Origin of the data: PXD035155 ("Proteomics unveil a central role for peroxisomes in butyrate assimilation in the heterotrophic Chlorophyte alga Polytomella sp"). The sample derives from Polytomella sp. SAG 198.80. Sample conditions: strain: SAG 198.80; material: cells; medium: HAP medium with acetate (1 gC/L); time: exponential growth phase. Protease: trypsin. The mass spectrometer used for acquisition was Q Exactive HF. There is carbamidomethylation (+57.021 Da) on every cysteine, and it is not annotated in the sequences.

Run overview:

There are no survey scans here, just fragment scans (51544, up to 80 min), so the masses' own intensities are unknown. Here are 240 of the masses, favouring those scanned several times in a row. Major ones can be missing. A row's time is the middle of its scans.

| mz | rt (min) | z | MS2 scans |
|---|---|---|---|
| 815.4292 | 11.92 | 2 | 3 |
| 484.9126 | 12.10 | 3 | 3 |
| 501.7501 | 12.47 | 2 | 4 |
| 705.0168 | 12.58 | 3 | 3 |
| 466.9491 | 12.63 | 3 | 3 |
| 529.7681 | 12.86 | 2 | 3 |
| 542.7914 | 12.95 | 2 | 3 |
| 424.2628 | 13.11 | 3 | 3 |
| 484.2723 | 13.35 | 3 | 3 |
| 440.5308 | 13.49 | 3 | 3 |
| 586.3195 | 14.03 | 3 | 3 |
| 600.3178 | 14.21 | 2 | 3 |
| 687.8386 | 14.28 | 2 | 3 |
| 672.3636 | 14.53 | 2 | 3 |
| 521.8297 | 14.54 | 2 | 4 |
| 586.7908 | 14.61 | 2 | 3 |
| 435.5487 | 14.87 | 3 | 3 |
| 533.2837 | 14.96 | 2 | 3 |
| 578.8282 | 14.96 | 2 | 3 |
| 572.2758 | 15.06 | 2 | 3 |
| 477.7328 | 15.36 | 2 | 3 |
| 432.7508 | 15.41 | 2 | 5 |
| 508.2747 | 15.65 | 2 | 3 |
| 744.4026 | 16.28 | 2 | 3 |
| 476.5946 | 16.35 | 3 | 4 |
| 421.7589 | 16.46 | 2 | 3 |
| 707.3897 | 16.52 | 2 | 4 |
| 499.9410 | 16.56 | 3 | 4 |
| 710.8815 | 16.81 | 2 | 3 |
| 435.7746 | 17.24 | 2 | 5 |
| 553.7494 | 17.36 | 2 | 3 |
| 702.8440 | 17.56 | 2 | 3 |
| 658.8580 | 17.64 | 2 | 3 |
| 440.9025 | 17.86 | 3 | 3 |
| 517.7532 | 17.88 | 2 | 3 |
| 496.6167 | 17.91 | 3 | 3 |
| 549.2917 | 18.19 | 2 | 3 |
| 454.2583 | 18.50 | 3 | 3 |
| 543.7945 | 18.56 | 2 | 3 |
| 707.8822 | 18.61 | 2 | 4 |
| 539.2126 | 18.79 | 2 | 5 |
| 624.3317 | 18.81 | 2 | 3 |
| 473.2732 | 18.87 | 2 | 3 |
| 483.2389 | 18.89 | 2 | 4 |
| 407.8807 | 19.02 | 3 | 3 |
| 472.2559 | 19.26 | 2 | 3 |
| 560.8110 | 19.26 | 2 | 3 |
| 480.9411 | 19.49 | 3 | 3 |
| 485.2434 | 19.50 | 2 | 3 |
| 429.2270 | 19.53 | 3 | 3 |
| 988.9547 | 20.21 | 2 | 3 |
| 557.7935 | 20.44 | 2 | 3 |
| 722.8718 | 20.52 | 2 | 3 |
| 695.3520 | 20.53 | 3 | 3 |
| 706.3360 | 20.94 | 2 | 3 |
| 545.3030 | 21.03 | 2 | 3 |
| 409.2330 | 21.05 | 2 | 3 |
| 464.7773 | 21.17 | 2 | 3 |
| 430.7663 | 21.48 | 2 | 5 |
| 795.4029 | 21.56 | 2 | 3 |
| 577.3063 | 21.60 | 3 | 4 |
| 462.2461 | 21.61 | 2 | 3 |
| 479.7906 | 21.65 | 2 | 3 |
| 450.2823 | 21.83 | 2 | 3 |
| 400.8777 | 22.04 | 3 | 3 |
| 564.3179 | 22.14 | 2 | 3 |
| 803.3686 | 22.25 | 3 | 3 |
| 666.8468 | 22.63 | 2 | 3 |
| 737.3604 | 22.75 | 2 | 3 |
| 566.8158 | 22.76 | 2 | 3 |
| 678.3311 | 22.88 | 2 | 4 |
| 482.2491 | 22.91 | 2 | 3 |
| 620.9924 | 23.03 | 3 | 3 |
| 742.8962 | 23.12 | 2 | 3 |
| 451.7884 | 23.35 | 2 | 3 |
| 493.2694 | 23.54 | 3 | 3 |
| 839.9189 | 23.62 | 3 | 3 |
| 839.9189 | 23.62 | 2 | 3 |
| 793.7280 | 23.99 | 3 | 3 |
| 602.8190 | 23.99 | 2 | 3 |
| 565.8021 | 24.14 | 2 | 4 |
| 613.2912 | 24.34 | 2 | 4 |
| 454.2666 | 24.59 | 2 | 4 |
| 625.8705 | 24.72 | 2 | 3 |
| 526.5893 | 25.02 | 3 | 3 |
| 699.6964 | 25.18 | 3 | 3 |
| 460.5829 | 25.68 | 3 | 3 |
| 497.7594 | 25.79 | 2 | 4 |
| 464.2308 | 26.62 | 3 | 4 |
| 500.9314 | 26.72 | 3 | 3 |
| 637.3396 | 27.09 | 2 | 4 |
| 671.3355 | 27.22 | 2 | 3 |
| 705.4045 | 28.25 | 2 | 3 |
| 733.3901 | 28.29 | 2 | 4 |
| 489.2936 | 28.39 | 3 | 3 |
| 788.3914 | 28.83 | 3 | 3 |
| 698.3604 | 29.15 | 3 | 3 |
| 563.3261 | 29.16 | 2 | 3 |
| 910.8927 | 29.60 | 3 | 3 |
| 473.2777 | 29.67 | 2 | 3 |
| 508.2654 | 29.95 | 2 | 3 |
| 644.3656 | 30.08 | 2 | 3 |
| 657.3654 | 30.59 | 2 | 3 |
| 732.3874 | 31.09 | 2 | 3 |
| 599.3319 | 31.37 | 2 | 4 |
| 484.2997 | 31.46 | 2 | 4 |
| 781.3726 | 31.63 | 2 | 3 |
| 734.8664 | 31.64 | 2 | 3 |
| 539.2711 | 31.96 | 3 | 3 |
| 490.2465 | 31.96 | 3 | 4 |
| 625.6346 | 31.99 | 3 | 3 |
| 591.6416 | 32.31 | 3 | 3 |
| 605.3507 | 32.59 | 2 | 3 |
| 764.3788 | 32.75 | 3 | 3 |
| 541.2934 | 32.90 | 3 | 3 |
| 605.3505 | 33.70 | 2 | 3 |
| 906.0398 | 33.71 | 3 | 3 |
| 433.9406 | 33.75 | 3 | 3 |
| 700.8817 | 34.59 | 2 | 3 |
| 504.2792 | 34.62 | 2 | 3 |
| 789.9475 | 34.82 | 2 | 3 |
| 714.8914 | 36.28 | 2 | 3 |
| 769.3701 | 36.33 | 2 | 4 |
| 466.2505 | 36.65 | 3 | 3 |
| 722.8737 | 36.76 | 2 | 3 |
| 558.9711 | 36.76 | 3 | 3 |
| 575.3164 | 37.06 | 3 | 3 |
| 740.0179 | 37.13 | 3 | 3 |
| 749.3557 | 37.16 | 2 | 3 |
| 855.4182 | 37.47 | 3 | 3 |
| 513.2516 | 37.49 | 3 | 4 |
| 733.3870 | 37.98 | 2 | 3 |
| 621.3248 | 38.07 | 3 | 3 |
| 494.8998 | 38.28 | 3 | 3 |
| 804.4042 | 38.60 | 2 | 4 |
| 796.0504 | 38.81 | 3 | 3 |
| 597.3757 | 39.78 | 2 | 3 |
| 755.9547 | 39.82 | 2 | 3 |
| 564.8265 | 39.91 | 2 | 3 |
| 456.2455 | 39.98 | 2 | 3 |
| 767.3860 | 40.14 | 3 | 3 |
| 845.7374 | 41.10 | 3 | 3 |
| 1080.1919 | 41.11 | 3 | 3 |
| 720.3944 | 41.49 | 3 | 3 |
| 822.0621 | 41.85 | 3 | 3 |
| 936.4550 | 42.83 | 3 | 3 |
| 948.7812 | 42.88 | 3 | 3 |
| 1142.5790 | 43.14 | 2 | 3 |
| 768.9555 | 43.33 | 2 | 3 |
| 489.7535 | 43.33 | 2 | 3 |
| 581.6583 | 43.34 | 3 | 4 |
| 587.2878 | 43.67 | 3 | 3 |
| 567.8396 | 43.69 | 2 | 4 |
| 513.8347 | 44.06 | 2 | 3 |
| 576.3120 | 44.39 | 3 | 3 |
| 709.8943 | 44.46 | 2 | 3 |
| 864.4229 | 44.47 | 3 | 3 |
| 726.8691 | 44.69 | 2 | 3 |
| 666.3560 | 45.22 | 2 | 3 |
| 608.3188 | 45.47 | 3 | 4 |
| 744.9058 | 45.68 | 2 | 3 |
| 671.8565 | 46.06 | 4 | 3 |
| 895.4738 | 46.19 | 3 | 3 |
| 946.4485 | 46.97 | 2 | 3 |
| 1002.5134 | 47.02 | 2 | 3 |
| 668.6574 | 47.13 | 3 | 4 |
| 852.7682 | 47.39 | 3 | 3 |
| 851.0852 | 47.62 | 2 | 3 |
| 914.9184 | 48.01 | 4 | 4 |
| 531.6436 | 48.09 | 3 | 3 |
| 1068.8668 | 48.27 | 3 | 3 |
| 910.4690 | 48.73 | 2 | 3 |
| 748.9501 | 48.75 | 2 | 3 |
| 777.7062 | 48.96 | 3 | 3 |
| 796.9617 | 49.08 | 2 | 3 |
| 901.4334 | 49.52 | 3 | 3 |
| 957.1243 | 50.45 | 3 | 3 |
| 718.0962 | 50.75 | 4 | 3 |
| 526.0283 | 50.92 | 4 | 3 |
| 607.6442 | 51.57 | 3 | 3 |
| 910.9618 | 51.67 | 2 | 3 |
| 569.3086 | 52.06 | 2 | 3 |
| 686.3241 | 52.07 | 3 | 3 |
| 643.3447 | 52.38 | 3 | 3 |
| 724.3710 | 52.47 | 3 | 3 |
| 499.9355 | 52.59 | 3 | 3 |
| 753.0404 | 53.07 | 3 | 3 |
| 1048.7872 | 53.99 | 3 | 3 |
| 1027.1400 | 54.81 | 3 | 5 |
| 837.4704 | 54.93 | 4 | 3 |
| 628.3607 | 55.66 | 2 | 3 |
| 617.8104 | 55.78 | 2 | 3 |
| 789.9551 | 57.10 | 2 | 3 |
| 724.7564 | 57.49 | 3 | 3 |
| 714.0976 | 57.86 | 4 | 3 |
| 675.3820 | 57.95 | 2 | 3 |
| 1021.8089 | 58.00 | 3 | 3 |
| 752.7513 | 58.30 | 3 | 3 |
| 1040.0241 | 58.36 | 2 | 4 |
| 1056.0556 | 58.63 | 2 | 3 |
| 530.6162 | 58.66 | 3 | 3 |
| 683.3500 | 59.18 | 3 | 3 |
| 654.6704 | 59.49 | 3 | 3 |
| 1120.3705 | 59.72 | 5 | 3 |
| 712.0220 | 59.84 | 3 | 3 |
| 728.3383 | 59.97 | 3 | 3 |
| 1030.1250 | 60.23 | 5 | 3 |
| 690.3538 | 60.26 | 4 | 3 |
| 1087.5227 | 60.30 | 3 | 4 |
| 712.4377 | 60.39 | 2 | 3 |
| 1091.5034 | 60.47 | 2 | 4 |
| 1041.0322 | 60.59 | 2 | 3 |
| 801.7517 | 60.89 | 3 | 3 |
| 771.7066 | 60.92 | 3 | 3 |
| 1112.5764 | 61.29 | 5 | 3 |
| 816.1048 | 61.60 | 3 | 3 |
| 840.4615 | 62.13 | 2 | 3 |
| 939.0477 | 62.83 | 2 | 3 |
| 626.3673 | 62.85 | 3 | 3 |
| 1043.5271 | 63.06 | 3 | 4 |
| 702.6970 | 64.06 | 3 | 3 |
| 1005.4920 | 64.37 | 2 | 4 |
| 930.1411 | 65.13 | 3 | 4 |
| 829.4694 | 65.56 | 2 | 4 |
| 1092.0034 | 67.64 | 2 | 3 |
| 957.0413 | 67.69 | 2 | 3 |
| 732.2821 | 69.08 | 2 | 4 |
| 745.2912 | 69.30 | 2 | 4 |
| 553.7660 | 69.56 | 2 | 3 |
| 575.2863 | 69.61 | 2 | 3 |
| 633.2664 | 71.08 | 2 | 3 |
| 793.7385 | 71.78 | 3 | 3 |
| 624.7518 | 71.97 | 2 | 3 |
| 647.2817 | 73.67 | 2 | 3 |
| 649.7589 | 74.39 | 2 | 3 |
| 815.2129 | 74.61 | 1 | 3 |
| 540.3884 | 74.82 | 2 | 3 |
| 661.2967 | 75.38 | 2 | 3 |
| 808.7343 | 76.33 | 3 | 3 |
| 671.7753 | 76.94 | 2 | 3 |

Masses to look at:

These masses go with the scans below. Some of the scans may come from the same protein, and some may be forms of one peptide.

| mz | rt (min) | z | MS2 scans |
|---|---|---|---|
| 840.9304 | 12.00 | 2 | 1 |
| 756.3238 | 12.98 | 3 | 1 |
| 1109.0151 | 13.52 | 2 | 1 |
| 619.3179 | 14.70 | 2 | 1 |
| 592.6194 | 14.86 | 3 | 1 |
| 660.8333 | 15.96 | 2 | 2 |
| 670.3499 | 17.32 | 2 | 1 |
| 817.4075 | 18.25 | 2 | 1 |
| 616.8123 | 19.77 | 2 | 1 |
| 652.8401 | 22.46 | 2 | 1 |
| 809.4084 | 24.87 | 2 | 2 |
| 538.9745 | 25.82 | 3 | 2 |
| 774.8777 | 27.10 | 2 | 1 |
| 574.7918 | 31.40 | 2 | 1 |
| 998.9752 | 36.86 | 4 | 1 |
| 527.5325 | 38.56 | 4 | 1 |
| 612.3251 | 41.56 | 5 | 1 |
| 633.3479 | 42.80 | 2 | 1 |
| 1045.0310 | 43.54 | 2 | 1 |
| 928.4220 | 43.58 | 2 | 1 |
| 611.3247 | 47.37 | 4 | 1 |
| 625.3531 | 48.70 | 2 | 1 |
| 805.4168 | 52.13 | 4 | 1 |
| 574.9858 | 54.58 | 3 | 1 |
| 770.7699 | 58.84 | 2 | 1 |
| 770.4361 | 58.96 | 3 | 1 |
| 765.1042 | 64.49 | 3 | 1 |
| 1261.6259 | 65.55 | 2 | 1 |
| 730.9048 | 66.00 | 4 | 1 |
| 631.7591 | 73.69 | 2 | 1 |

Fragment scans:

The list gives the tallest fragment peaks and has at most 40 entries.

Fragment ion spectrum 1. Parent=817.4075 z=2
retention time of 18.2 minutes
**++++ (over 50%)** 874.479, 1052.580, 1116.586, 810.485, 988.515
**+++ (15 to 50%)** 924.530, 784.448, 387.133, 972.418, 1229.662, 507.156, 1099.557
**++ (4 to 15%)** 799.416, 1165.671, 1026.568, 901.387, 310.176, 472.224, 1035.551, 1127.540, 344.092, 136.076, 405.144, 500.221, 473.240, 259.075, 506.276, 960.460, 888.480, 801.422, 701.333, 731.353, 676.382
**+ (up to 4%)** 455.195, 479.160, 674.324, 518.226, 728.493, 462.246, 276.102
Assigned peaks: b2-H2O (259.075); int(M[Oxidation]Q) (276.102); b3-H2O (387.133); b3 (405.144); b4-H2O (500.221); y4 (506.276); b4 (518.226); y6 (676.382); y8-CH4SO (810.485); y8 (874.479); y9-CH4SO (924.530); y9 (988.515); y10-CH4SO (1052.580); y10-NH3 (1099.557); y10 (1116.586); y11-CH4SO (1165.671); y11 (1229.662)
Interpretation: EM[Oxidation]QIQNPTAVM[Oxidation]IAR [90%]
Protein: T-complex protein 1 subunit zeta (PPAR00522_LOCUS15288, A0A7S0VF85, Polytomella parva)

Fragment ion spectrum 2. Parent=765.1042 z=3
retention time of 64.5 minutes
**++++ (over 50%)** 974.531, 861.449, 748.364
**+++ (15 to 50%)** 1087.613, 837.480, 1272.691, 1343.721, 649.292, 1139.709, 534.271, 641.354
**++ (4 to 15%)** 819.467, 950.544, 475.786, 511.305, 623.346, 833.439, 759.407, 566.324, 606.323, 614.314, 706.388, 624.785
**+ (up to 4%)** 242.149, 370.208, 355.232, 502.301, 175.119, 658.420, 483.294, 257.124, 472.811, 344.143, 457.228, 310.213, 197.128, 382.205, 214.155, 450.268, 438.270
Assigned peaks: y1 (175.119); int(PV) (197.128); a2 (214.155); b2 (242.149); int(AGQ) (257.124); int(PVL) (310.213); int(VDE) (344.143); b3 (355.232); int(LAGQ) (370.208); int(PVLAG) (438.270); int(LVDE) (457.228); b4 (483.294); y4 (534.271); int(PVLAGQ) (566.324); b6-H2O (623.346); b6 (641.354); y5 (649.292); y6 (748.364); b8-H2O (819.467); b8 (837.480); y7 (861.449); y8 (974.531); y9 (1087.613); y11 (1272.691); y12 (1343.721)
Interpretation: QILQSAPVLAGQLLLVDEVMR [99%]
Protein: T-complex protein 1 subunit zeta (PPAR00522_LOCUS15288, A0A7S0VF85, Polytomella parva)

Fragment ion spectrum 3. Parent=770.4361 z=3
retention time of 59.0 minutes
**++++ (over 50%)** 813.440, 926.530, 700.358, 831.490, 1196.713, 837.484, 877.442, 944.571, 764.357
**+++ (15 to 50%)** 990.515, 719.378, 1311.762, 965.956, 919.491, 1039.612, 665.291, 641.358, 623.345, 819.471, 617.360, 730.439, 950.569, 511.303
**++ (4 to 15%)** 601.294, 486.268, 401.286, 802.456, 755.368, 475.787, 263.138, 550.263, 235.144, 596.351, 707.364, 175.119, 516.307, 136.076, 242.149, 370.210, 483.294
Relative to scan 2, this peptide measures about 16.00 Da heavier. Shared peaks include that scan's b2, b4, b6, b8 and y1. Moved by the same mass: scan 2's y4 to 550.263, y5 to 665.291, y6 to 764.357, y7 to 877.442, y8 to 990.515.
Assigned peaks: y1 (175.119); b2 (242.149); int(LAGQ) (370.210); b4 (483.294); y4-CH4SO (486.268); y4 (550.263); y5-CH4SO (601.294); b6-H2O (623.345); b6 (641.358); y5 (665.291); y6-CH4SO (700.358); y6 (764.357); y7-CH4SO (813.440); b8-H2O (819.471); b8 (837.484); y7 (877.442); y8-CH4SO (926.530); b9 (950.569); y8 (990.515); y9-CH4SO (1039.612)
Interpretation: QILQSAPVLAGQLLLVDEVM[Oxidation]R [99%]
Protein: T-complex protein 1 subunit zeta (PPAR00522_LOCUS15288, A0A7S0VF85, Polytomella parva)

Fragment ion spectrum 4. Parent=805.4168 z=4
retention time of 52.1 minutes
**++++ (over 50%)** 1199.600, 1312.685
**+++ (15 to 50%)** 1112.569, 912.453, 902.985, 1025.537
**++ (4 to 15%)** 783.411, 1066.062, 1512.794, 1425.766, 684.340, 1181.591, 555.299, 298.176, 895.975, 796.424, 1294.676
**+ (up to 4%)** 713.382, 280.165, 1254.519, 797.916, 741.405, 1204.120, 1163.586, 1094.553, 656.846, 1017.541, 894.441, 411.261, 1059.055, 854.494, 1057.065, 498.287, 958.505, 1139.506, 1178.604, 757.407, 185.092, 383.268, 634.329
Assigned peaks: y12++ (656.846); y11-H2O (1181.591); y11 (1199.600); y12-H2O (1294.676); y12 (1312.685); y13 (1425.766)
Interpretation: TLNAN[Deamidated]AEIMGRSAALFMIINAAKGLHDVM[Oxidation]K picked at isotope +1 [20%] or TLNANAEIMGRSAALFMIINAAKGLHDVM[Oxidation]K picked at isotope +2 [20%] or TLN[Deamidated]ANAEIMGRSAALFMIINAAKGLHDVM[Oxidation]K picked at isotope +1 [20%] or none of these [40%]
Protein: T-complex protein 1 subunit zeta (PPAR00522_LOCUS15288, A0A7S0VF85, Polytomella parva), if the peptide is right

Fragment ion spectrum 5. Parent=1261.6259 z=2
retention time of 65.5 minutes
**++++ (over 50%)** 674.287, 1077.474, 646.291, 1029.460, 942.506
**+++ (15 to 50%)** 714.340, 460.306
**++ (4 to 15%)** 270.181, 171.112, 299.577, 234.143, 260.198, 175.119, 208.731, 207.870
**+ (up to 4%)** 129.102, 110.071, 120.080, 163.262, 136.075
Assigned peaks: none
Interpretation: no confident match

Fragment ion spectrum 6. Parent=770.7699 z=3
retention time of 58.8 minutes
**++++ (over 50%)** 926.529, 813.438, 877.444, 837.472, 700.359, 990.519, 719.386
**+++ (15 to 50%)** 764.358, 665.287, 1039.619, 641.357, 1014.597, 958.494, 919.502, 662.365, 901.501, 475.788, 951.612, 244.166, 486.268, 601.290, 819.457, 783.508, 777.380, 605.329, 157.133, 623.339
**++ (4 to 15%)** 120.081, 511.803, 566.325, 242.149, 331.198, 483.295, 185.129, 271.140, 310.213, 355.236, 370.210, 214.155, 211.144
Assigned peaks: a2 (214.155); b2 (242.149); int(PVL) (310.213); b3 (355.236); int(LAGQ) (370.210); b4 (483.295); y4-CH4SO (486.268); int(PVLAGQ) (566.325); y5-CH4SO (601.290); b6-H2O (623.339); b6 (641.357); y5 (665.287); y6-CH4SO (700.359); y6 (764.358); y7-CH4SO (813.438); b8-H2O (819.457); b8 (837.472); y7 (877.444); y8-CH4SO (926.529); y8 (990.519)
Interpretation: QILQSAPVLAGQLLLVDEVM[Oxidation]R picked at isotope +1 [90%]
Protein: T-complex protein 1 subunit zeta (PPAR00522_LOCUS15288, A0A7S0VF85, Polytomella parva)

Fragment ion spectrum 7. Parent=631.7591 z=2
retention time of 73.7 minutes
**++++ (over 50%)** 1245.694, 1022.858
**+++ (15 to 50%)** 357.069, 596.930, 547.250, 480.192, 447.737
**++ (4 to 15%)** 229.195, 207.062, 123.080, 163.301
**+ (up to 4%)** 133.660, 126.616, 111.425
Assigned peaks: y9-H2O++ (480.192); y5 (547.250)
Interpretation: GEVGEDEGEGER [60%] or none of these [40%]
Protein: Transmembrane protein (PPAR00522_LOCUS2476, A0A7S0YAP0, Polytomella parva), if the peptide is right

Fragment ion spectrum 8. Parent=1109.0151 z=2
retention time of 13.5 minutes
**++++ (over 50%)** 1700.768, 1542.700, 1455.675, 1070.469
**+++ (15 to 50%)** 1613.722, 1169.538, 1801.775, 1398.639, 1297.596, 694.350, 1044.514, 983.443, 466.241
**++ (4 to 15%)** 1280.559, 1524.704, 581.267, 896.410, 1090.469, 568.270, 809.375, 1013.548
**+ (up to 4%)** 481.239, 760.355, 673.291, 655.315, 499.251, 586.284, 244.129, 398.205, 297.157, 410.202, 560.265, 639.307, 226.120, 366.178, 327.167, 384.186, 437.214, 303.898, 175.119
Assigned peaks: y1 (175.119); b3-H2O (226.120); b3 (244.129); b4-H2O (297.157); b5-H2O (398.205); y3 (466.241); b6-H2O (499.251); y4 (581.267); b7-H2O (586.284); y5 (694.350); y6 (809.375); y7 (896.410); y8 (983.443); y9 (1070.469); y10 (1169.538); y11-NH3 (1280.559); y11 (1297.596); y12 (1398.639); y13 (1455.675); y14-H2O (1524.704); y14 (1542.700); y15 (1613.722); y16 (1700.768)
Interpretation: AATATTSASGTQVSSSDIDYQR [99%]
Protein: DNA-directed RNA polymerase I subunit RPA1 (PPAR00522_LOCUS10163, A0A7S0UZU6, Polytomella parva)

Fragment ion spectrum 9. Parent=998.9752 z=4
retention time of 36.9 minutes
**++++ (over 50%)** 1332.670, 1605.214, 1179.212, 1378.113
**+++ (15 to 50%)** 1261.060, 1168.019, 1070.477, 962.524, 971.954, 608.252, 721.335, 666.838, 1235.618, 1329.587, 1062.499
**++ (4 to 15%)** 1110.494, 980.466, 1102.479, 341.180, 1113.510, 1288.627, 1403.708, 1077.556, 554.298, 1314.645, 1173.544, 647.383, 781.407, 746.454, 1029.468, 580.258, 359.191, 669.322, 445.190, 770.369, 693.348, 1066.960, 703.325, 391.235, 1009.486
Assigned peaks: none
Interpretation: unknown

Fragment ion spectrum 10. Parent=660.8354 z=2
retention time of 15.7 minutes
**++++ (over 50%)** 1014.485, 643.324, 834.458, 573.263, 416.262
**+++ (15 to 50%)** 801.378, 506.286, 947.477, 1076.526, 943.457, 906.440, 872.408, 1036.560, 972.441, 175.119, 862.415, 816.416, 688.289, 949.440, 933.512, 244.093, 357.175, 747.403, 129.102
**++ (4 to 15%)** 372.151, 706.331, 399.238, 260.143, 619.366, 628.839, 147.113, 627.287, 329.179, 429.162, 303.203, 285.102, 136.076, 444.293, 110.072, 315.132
Assigned peaks: H immonium (110.072); y1-H2O (129.102); y1 (147.113); b2 (285.102); b5 (627.287); parent-CH4SO++ (628.839); y8-NH3 (906.440); b8-H2O (972.441); y9 (1036.560)
Interpretation: HM[Oxidation]IQTFESAIK [90%]
Protein: CRAL-TRIO domain-containing protein (PPAR00522_LOCUS8850, A0A7S0UYL0, Polytomella parva)

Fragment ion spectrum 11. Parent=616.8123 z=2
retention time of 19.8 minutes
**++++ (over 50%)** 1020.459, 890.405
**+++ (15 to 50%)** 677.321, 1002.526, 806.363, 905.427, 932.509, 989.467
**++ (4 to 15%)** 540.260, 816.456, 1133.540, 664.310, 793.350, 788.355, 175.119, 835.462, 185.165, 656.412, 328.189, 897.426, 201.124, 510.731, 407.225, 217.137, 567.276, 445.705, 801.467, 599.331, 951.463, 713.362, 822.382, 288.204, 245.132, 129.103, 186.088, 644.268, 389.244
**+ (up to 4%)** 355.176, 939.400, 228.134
Assigned peaks: y1 (175.119); a2 (185.165); b3 (328.189); y8++ (510.731); y4 (540.260); y9++ (567.276); y5 (677.321); y6-H2O (788.355); y6 (806.363); y7 (905.427); y8 (1020.459); y9 (1133.540)
Interpretation: VIDVEHYAMR [99%]
Protein: Uncharacterized protein (PPAR00522_LOCUS1817, A0A7S0UKN2, Polytomella parva)

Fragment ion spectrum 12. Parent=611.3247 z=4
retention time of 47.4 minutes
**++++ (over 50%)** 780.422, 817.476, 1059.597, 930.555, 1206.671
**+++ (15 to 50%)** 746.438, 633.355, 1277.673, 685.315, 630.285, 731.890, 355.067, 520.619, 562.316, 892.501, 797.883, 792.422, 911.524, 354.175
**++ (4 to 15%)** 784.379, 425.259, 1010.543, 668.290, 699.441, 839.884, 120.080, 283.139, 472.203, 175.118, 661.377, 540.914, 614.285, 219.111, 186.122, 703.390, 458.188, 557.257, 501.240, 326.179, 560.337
Assigned peaks: F immonium (120.080); y1 (175.118); a2 (186.122); int(AF) (219.111); int(PGGA) (283.139); int(PGGAA) (354.175); y3 (425.259); int(PGGAAF) (501.240); y15+++ (520.619); b5 (557.257); y4 (562.316); b6 (614.285); y5 (633.355); b7-NH3 (668.290); b7 (685.315); y13++ (703.390); y14++ (731.890); y6 (746.438); y15++ (780.422); b8 (784.379); y7 (817.476); y8 (930.555); y9 (1059.597); y10 (1206.671)
Interpretation: NVLDDGAVVPGGAAFEIALAHHLR [99%]
Protein: T-complex protein 1 subunit zeta (PPAR00522_LOCUS15288, A0A7S0VF85, Polytomella parva)

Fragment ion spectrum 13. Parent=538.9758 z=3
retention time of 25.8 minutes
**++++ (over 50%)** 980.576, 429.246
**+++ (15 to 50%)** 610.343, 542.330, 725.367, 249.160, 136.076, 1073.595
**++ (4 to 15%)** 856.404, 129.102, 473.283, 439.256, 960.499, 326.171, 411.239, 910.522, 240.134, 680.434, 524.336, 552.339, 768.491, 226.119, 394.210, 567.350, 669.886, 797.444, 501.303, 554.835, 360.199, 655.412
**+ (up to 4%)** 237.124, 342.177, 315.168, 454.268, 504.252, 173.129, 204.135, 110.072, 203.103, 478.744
Assigned peaks: y1-H2O (129.102); Y immonium (136.076); y2 (204.135); int(PQ) (226.119); a2 (249.160); y3-NH3 (315.168); int(PDL) (326.171); y4 (429.246); int(PDLL) (439.256); int(KPDL) (454.268); y5 (542.330); int(PDLLL) (552.339); y10++ (554.835); y6 (655.412); y12++ (669.886); y7 (768.491); b8 (960.499); y9 (980.576); b9 (1073.595)
Interpretation: LYTEKPDLLLPQGK [99%]
Protein: CRAL-TRIO domain-containing protein (PPAR00522_LOCUS8850, A0A7S0UYL0, Polytomella parva)

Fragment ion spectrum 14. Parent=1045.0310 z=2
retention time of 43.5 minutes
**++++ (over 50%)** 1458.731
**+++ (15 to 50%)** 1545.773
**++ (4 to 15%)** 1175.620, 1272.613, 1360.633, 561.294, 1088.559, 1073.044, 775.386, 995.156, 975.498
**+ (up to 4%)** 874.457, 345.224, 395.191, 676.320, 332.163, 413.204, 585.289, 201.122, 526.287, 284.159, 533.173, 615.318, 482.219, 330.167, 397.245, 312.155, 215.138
Assigned peaks: int(SL) (201.122); int(LT) (215.138); b3-H2O (312.155); b3 (330.167); y3 (345.224); b4-H2O (413.204); b5-H2O (526.287); y5 (561.294); y6 (676.320); y7 (775.386); y8 (874.457); y9 (975.498); y11 (1175.620); y14 (1458.731); y15 (1545.773)
Interpretation: ESLTLSPGESLTVVDTDIGR [99%]
Protein: CN hydrolase domain-containing protein (PPAR00522_LOCUS683, A0A7S0UMJ4, Polytomella parva)

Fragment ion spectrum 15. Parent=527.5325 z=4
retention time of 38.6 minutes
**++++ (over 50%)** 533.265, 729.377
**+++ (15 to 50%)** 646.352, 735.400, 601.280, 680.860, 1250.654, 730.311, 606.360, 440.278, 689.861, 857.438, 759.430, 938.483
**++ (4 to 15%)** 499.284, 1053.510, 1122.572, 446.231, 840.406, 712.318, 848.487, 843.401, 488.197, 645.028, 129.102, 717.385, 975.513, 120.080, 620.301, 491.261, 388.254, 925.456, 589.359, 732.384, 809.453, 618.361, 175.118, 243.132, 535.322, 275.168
Assigned peaks: F immonium (120.080); y1 (175.118); int(LE) (243.132); y4 (446.231); b5 (499.284); y5 (533.265); b6 (646.352); b12-H2O++ (680.860); b12++ (689.861); y7 (729.377); b7 (759.430); y8-NH3 (840.406); y8 (857.438); b9 (975.513); b10 (1122.572); b11 (1250.654)
Interpretation: KAALDFLESFKQPVSGVDR [99%]
Protein: T-complex protein 1 subunit zeta (PPAR00522_LOCUS15288, A0A7S0VF85, Polytomella parva)

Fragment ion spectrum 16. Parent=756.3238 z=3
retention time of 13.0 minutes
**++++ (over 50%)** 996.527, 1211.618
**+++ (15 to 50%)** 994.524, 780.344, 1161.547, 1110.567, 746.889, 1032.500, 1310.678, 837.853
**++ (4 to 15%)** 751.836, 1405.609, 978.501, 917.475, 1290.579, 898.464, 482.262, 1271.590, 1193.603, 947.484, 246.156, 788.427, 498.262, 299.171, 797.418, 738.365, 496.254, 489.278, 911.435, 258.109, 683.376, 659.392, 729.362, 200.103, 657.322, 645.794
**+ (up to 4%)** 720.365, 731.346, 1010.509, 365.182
Assigned peaks: y2 (246.156); b3 (258.109); y4 (489.278); y11++ (645.794); y6 (659.392); y13++ (751.836); y14++ (780.344); y7 (788.427); y15++ (837.853); y8 (917.475); y9 (1032.500); y10 (1161.547); y11 (1290.579); y12 (1405.609)
Interpretation: GEAATYDGPDEEDEEAVKDAR [99%]
Protein: DNA-directed RNA polymerase I subunit RPA1 (PPAR00522_LOCUS10163, A0A7S0UZU6, Polytomella parva)

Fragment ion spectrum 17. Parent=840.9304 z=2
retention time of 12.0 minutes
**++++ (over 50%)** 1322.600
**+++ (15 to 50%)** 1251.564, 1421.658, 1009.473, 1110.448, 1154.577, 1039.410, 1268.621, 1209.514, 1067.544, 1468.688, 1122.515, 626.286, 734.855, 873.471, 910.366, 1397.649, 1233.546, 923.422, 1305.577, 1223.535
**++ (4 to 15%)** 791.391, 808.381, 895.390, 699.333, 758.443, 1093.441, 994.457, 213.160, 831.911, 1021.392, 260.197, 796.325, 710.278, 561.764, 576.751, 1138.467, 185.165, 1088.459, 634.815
Assigned peaks: a2 (185.165); b2 (213.160); y2 (260.197); b11++ (561.764); b12++ (626.286); y12++ (634.815); y13++ (699.333); y14++ (734.855); y7 (758.443); y15++ (791.391); b8 (808.381); parent-H2O++ (831.911); y8 (873.471); b9 (923.422); b10 (994.457); y10 (1067.544); b11 (1122.515); y11 (1154.577); b12-H2O (1233.546); b12 (1251.564); y12 (1268.621); b13-NH3 (1305.577); b13 (1322.600); y13 (1397.649); b14 (1421.658); y14 (1468.688)
Interpretation: VLAENSGHDAQEAVIK [99%]
Protein: T-complex protein 1 subunit zeta (PPAR00522_LOCUS15288, A0A7S0VF85, Polytomella parva)

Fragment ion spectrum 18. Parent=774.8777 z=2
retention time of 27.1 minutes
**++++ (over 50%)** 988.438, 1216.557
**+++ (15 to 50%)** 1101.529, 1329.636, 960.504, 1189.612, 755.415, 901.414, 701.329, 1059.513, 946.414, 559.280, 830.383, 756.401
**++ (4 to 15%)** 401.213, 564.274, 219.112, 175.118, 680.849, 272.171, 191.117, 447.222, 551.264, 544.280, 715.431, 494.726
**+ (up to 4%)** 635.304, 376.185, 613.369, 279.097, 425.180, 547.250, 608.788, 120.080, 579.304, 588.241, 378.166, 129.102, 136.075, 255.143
Assigned peaks: F immonium (120.080); Y immonium (136.075); y1 (175.118); a2 (191.117); b2 (219.112); int(FLD) (376.185); y3 (401.213); int(SAEH) (425.180); b4 (447.222); y8++ (494.726); y4-NH3 (547.250); y9++ (551.264); y4 (564.274); y10++ (608.788); y5 (701.329); y6 (830.383); y7 (901.414); y8 (988.438); y9 (1101.529); y10 (1216.557); y11 (1329.636)
Interpretation: AFLDISAEHYPER picked at isotope +1 [98%]
Protein: CRAL-TRIO domain-containing protein (PPAR00522_LOCUS8850, A0A7S0UYL0, Polytomella parva)

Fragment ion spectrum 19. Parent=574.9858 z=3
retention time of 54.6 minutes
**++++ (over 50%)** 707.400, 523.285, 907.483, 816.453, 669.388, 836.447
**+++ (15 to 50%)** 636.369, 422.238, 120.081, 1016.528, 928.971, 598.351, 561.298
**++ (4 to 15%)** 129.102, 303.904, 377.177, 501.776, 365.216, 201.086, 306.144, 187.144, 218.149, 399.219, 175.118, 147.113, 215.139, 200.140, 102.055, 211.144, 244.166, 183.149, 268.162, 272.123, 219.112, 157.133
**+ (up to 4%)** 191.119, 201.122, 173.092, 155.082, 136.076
Assigned peaks: E immonium (102.055); F immonium (120.081); y1-H2O (129.102); y1 (147.113); int(EA-CO) (173.092); int(LT-CO) (187.144); int(AF-CO) (191.119); b2 (200.140); int(EA) (201.086); y2-NH3 (201.122); int(LT) (215.139); y2 (218.149); int(AF) (219.112); int(AEA) (272.123); int(TGF) (306.144); y3 (365.216); int(TGFA) (377.177); int(LGVE) (399.219); y4 (422.238); y5 (523.285); b6 (598.351); y6 (636.369); b7 (669.388); y7 (707.400); b8 (816.453); y8 (836.447); y9 (907.483); b10 (1016.528)
Interpretation: AKLGVEAFAEALTGFAK [99%]
Protein: T-complex protein 1 subunit zeta (PPAR00522_LOCUS15288, A0A7S0VF85, Polytomella parva)

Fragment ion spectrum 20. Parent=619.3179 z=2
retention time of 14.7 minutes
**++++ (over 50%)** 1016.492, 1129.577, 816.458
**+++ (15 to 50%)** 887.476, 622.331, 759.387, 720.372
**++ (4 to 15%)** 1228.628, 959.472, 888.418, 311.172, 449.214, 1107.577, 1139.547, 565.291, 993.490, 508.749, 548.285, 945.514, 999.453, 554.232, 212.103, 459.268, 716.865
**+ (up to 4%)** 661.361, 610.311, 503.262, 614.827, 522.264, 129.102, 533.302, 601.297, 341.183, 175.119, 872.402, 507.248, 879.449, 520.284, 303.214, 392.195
Assigned peaks: y1 (175.119); y5 (533.302); y8 (816.458); y11 (1107.577)
Interpretation: GAGYAPSVASTVR picked at isotope +2 [50%] or none of these [50%]
Protein: Uncharacterized protein (PPAR00522_LOCUS5727, A0A7S0UVB3, Polytomella parva), if the peptide is right

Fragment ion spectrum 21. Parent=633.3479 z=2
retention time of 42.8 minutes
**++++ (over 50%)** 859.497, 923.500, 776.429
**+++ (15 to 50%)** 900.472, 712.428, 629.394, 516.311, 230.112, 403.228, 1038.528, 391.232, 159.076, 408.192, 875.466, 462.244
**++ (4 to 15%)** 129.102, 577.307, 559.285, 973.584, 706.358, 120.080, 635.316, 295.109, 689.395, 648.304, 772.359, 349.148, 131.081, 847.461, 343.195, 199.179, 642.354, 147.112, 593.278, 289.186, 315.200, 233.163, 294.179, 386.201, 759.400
Assigned peaks: F immonium (120.080); y1-H2O (129.102); a2 (131.081); y1 (147.112); b2 (159.076); b3 (230.112); y3 (289.186); int(FM[Oxidation]) (295.109); y6++ (315.200); b4 (343.195); y4-NH3 (386.201); y4 (403.228); int(LFM[Oxidation]) (408.192); y5 (516.311); y6 (629.394); y7-CH4SO (712.428); y7-NH3 (759.400); y7 (776.429); y8-CH4SO (859.497); y8 (923.500)
Interpretation: SAALFM[Oxidation]IINAAK [99%]
Protein: T-complex protein 1 subunit zeta (PPAR00522_LOCUS15288, A0A7S0VF85, Polytomella parva)

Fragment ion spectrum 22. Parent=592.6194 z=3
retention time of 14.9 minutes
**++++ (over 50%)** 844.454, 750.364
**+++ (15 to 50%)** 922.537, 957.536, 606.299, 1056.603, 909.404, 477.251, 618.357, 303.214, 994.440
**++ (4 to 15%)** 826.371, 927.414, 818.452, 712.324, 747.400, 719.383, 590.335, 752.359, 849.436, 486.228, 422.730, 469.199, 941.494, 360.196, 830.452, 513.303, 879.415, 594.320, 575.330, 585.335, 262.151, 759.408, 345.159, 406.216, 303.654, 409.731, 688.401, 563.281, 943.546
Assigned peaks: int(CLA) (345.159); y3 (406.216); b4-NH3 (469.199); y4 (477.251); b4 (486.228); y5 (590.335); b6 (712.324); y6 (750.364); b7 (826.371); y7 (849.436); b8-H2O (909.404); b8 (927.414)
Interpretation: KENNPENTVCLACVK [99%]
Protein: CRAL-TRIO domain-containing protein (PPAR00522_LOCUS8850, A0A7S0UYL0, Polytomella parva)
Looks chimeric with: KDPQHIVLPESLDKR, 3+, precursor 592.33. Ions: y2 (303.214); b5 (606.299); y5 (618.357); b6 (719.383); y6 (747.400); b7 (818.452); y7 (844.454); y8 (957.536); y9 (1056.603)

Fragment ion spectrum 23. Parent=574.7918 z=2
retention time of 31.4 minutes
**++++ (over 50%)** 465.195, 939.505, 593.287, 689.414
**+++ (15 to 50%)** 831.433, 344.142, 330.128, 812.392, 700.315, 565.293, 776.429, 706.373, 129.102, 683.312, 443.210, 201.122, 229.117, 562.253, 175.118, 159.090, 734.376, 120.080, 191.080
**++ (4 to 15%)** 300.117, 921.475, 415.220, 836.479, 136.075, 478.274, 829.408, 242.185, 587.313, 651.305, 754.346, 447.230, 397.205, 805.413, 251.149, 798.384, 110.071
Assigned peaks: F immonium (120.080); a2 (201.122); b2 (229.117); int(PSD) (300.117); int(DDV) (330.128); b3 (344.142); b4 (443.210); y4 (465.195); y5 (593.287); y6 (706.373)
Interpretation: IDDVIKPSDF [99%]
Protein: Uncharacterized protein (PPAR00522_LOCUS1817, A0A7S0UKN2, Polytomella parva)

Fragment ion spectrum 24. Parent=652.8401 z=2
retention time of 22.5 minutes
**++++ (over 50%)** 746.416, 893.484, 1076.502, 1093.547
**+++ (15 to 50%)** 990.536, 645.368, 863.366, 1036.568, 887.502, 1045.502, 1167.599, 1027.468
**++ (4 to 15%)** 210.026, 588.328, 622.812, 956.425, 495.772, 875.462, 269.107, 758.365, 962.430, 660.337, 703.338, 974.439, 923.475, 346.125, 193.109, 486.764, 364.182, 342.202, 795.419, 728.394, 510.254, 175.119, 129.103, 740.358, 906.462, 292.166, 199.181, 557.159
Assigned peaks: y1-H2O (129.103); b2 (269.107); b3-H2O (364.182); b4 (510.254); b6-H2O (740.358); b6 (758.365); y7 (795.419); y8-NH3 (906.462); y8 (923.475); b8-H2O (956.425); b8 (974.439); b9-H2O (1027.468); y9 (1036.568); y10 (1167.599)
Interpretation: HMIQTFESAIK [99%]
Protein: CRAL-TRIO domain-containing protein (PPAR00522_LOCUS8850, A0A7S0UYL0, Polytomella parva)

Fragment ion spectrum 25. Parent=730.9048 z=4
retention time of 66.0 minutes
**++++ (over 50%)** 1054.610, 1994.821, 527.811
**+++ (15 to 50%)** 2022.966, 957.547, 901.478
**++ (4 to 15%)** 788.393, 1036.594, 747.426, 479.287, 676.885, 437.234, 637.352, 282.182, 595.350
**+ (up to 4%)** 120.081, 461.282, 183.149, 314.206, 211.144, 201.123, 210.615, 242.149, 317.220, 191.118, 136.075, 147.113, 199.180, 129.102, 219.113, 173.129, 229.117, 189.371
Assigned peaks: F immonium (120.081); y1-H2O (129.102); y1 (147.113); int(IP-CO) (183.149); a2 (191.118); y4-NH3++ (201.123); int(IP) (211.144); b2 (219.113); int(LQ) (242.149); int(AIP) (282.182); y3 (317.220); y9++ (479.287); y10++ (527.811); int(PPIESL) (637.352); y7 (747.426); b8 (788.393); b9 (901.478); y10-H2O (1036.594); y10 (1054.610)
Interpretation: AFADALQAIPIALAENSGLPPIESLTAVK [90%]
Protein: Uncharacterized protein (PPAR00522_LOCUS1817, A0A7S0UKN2, Polytomella parva)

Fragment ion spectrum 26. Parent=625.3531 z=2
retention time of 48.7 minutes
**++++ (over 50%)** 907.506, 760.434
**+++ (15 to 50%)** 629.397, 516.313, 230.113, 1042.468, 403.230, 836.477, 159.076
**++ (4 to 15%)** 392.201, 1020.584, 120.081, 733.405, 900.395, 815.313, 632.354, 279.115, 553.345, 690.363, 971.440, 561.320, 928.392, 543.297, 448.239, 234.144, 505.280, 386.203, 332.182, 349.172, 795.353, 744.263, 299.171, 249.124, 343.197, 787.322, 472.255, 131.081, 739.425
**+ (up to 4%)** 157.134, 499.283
Against scan 21, the neutral mass is about 15.99 Da lighter. Recurring here: scan 21's b2, b3, b4, y4, y5 and y6. Shifted by that mass: scan 21's y7 to 760.434, y8 to 907.506.
Assigned peaks: F immonium (120.081); a2 (131.081); b2 (159.076); b3 (230.113); int(FM) (279.115); int(INA) (299.171); b4 (343.197); y4-NH3 (386.203); int(LFM) (392.201); y4 (403.230); b5-H2O (472.255); y5-NH3 (499.283); int(LFMI) (505.280); y5 (516.313); y6 (629.397); y7 (760.434); y8 (907.506); y9 (1020.584)
Interpretation: SAALFMIINAAK [99%]
Protein: T-complex protein 1 subunit zeta (PPAR00522_LOCUS15288, A0A7S0VF85, Polytomella parva)

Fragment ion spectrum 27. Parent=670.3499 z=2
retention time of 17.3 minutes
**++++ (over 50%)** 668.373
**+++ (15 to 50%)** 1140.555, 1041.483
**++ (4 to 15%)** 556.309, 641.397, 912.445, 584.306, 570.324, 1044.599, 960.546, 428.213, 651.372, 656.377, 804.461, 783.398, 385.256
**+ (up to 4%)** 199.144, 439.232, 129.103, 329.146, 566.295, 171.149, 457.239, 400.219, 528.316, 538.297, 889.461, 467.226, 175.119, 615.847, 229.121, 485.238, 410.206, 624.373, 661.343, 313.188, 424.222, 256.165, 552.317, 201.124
Assigned peaks: a2 (171.149); y1 (175.119); b2 (199.144); int(VE-CO) (201.124); int(VE) (229.121); y3 (385.256); parent-NH3++ (661.343); y6 (668.373); y7 (783.398); y8 (912.445); y9 (1041.483); y10 (1140.555)
Interpretation: VVVEEDPGEPLR picked at isotope +1 [99%]
Protein: Ubiquinone biosynthesis O-methyltransferase, mitochondrial (COQ3, A0A7S0V4E2, Polytomella parva)

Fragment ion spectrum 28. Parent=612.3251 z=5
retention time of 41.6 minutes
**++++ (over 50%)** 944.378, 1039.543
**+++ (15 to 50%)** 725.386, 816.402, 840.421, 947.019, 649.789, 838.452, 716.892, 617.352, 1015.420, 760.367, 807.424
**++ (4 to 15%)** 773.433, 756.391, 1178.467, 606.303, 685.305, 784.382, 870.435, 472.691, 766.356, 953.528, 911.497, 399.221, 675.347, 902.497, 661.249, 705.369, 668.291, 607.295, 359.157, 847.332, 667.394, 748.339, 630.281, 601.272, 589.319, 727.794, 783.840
Relative to scan 12, the neutral mass is about 615.32 Da heavier. Recurring here: scan 12's b7 and b8. Moved by the same mass, divided by the ion's charge: scan 12's y14++ to 1039.543 (y19++ here).
Assigned peaks: y9++ (589.319); b7-NH3 (668.291); b7 (685.305); y12++ (716.892); b8-H2O (766.356); y13++ (773.433); b8 (784.382); y15-H2O++ (902.497); y15++ (911.497); y16++ (947.019); y19++ (1039.543)
Interpretation: NVLDDGAVVPGGAAFEIALAHHLREETKK [90%]
Protein: T-complex protein 1 subunit zeta (PPAR00522_LOCUS15288, A0A7S0VF85, Polytomella parva)

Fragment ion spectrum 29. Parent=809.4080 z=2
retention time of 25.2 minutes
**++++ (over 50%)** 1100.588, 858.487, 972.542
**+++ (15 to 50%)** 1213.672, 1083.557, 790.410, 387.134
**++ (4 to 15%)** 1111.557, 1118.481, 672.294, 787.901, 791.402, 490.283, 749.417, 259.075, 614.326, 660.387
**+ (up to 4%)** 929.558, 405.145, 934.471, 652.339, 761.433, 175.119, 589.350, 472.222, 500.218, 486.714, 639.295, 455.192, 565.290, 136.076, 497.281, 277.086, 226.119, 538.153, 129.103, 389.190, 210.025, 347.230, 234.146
Relative to scan 1, the neutral mass is about 16.00 Da lighter. Recurring here: that scan's b3. Shifted by that mass: that scan's y4 to 490.283, y6 to 660.387, y8 to 858.487, y10 to 1100.588, y11 to 1213.672.
Assigned peaks: y1 (175.119); b2-H2O (259.075); b2 (277.086); b3-H2O (387.134); b3 (405.145); y4 (490.283); b4-H2O (500.218); y5 (589.350); y6 (660.387); y7 (761.433); y8 (858.487); y10-NH3 (1083.557); y10 (1100.588); y11 (1213.672)
Interpretation: EM[Oxidation]QIQNPTAVMIAR [99%]
Protein: T-complex protein 1 subunit zeta (PPAR00522_LOCUS15288, A0A7S0VF85, Polytomella parva)

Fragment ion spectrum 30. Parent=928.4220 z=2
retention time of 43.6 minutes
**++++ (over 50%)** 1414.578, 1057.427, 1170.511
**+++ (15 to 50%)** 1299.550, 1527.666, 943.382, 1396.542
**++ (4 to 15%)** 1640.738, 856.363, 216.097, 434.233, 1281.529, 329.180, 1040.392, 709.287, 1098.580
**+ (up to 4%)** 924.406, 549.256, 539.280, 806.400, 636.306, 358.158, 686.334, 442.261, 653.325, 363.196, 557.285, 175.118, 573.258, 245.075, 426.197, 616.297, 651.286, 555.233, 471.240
Assigned peaks: y1 (175.118); b2 (216.097); int(DE) (245.075); b3 (329.180); int(LDE) (358.158); y3 (363.196); y4 (434.233); b4 (442.261); int(LLDE) (471.240); b5-H2O (539.280); y5 (549.256); b5 (557.285); b6 (686.334); y6 (709.287); y7 (856.363); y8 (943.382); y9-NH3 (1040.392); y9 (1057.427); y10 (1170.511); y11-H2O (1281.529); y11 (1299.550); y12 (1414.578); y13 (1527.666); y14 (1640.738)
Interpretation: SQLLDELNSFCDASTR [99%]
Protein: CRAL-TRIO domain-containing protein (PPAR00522_LOCUS8850, A0A7S0UYL0, Polytomella parva)

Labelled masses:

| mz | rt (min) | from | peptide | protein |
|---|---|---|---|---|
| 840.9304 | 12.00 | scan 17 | VLAENSGHDAQEAVIK | T-complex protein 1 subunit zeta (A0A7S0VF85) |
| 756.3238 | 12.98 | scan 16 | GEAATYDGPDEEDEEAVKDAR | DNA-directed RNA polymerase I subunit RPA1 (A0A7S0UZU6) |
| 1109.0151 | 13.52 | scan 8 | AATATTSASGTQVSSSDIDYQR | DNA-directed RNA polymerase I subunit RPA1 (A0A7S0UZU6) |
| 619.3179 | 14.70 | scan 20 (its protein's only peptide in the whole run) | GAGYAPSVASTVR picked at isotope +2 (only a guess) | Uncharacterized protein (A0A7S0UVB3), if the peptide is right (rests on one peptide) |
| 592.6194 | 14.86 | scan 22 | KENNPENTVCLACVK | CRAL-TRIO domain-containing protein (A0A7S0UYL0) |
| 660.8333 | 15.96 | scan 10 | HM[Oxidation]IQTFESAIK | CRAL-TRIO domain-containing protein (A0A7S0UYL0) |
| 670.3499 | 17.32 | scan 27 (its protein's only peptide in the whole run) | VVVEEDPGEPLR picked at isotope +1 | COQ3 (rests on one peptide) |
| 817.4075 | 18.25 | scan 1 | EM[Oxidation]QIQNPTAVM[Oxidation]IAR | T-complex protein 1 subunit zeta (A0A7S0VF85) |
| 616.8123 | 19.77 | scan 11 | VIDVEHYAMR | Uncharacterized protein (A0A7S0UKN2) |
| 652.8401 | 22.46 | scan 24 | HMIQTFESAIK | CRAL-TRIO domain-containing protein (A0A7S0UYL0) |
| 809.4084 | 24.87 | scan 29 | EM[Oxidation]QIQNPTAVMIAR | T-complex protein 1 subunit zeta (A0A7S0VF85) |
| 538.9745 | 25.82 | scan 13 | LYTEKPDLLLPQGK | CRAL-TRIO domain-containing protein (A0A7S0UYL0) |
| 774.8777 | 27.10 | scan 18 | AFLDISAEHYPER picked at isotope +1 | CRAL-TRIO domain-containing protein (A0A7S0UYL0) |
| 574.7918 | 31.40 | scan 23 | IDDVIKPSDF | Uncharacterized protein (A0A7S0UKN2) |
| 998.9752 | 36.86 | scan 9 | unassigned | - |
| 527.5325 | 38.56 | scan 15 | KAALDFLESFKQPVSGVDR | T-complex protein 1 subunit zeta (A0A7S0VF85) |
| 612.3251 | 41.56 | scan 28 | NVLDDGAVVPGGAAFEIALAHHLREETKK | T-complex protein 1 subunit zeta (A0A7S0VF85) |
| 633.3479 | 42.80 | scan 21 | SAALFM[Oxidation]IINAAK | T-complex protein 1 subunit zeta (A0A7S0VF85) |
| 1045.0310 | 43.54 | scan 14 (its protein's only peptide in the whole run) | ESLTLSPGESLTVVDTDIGR | CN hydrolase domain-containing protein (A0A7S0UMJ4) (rests on one peptide) |
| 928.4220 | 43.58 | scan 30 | SQLLDELNSFCDASTR | CRAL-TRIO domain-containing protein (A0A7S0UYL0) |
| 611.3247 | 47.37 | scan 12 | NVLDDGAVVPGGAAFEIALAHHLR | T-complex protein 1 subunit zeta (A0A7S0VF85) |
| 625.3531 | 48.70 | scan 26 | SAALFMIINAAK | T-complex protein 1 subunit zeta (A0A7S0VF85) |
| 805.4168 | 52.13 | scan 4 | TLNAN[Deamidated]AEIMGRSAALFMIINAAKGLHDVM[Oxidation]K picked at isotope +1 (only a guess) | T-complex protein 1 subunit zeta (A0A7S0VF85), if the peptide is right |
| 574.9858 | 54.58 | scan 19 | AKLGVEAFAEALTGFAK | T-complex protein 1 subunit zeta (A0A7S0VF85) |
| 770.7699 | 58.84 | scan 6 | QILQSAPVLAGQLLLVDEVM[Oxidation]R picked at isotope +1 | T-complex protein 1 subunit zeta (A0A7S0VF85) |
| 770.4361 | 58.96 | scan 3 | QILQSAPVLAGQLLLVDEVM[Oxidation]R | T-complex protein 1 subunit zeta (A0A7S0VF85) |
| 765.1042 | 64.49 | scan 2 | QILQSAPVLAGQLLLVDEVMR | T-complex protein 1 subunit zeta (A0A7S0VF85) |
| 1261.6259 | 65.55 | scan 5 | unassigned | - |
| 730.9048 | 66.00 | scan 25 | AFADALQAIPIALAENSGLPPIESLTAVK | Uncharacterized protein (A0A7S0UKN2) |
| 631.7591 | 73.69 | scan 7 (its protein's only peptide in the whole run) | GEVGEDEGEGER (uncertain) | Transmembrane protein (A0A7S0YAP0), if the peptide is right (rests on one peptide) |

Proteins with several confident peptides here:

- Scans 1, 2, 3, 6, 12, 15, 17, 19, 21, 26, 28 and 29: 8 peptides of T-complex protein 1 subunit zeta (PPAR00522_LOCUS15288, A0A7S0VF85, Polytomella parva). These scans cover residues 17-28, 66-79, 128-146, 402-430, 436-468 and 505-525 of its 533 residues. Scan 4 may belong here too.
- Scans 8 and 16: 2 peptides of DNA-directed RNA polymerase I subunit RPA1 (PPAR00522_LOCUS10163, A0A7S0UZU6, Polytomella parva). These scans cover residues 22-42 and 121-142 of its 336 residues.
- Scans 10, 13, 18, 22, 24 and 30: 5 peptides of CRAL-TRIO domain-containing protein (PPAR00522_LOCUS8850, A0A7S0UYL0, Polytomella parva). These scans cover residues 73-87, 125-135, 165-177, 241-256 and 311-324 of its 325 residues.
- Scans 11, 23 and 25: 3 peptides of Uncharacterized protein (PPAR00522_LOCUS1817, A0A7S0UKN2, Polytomella parva). These scans cover residues 25-63 and 115-124 of its 124 residues.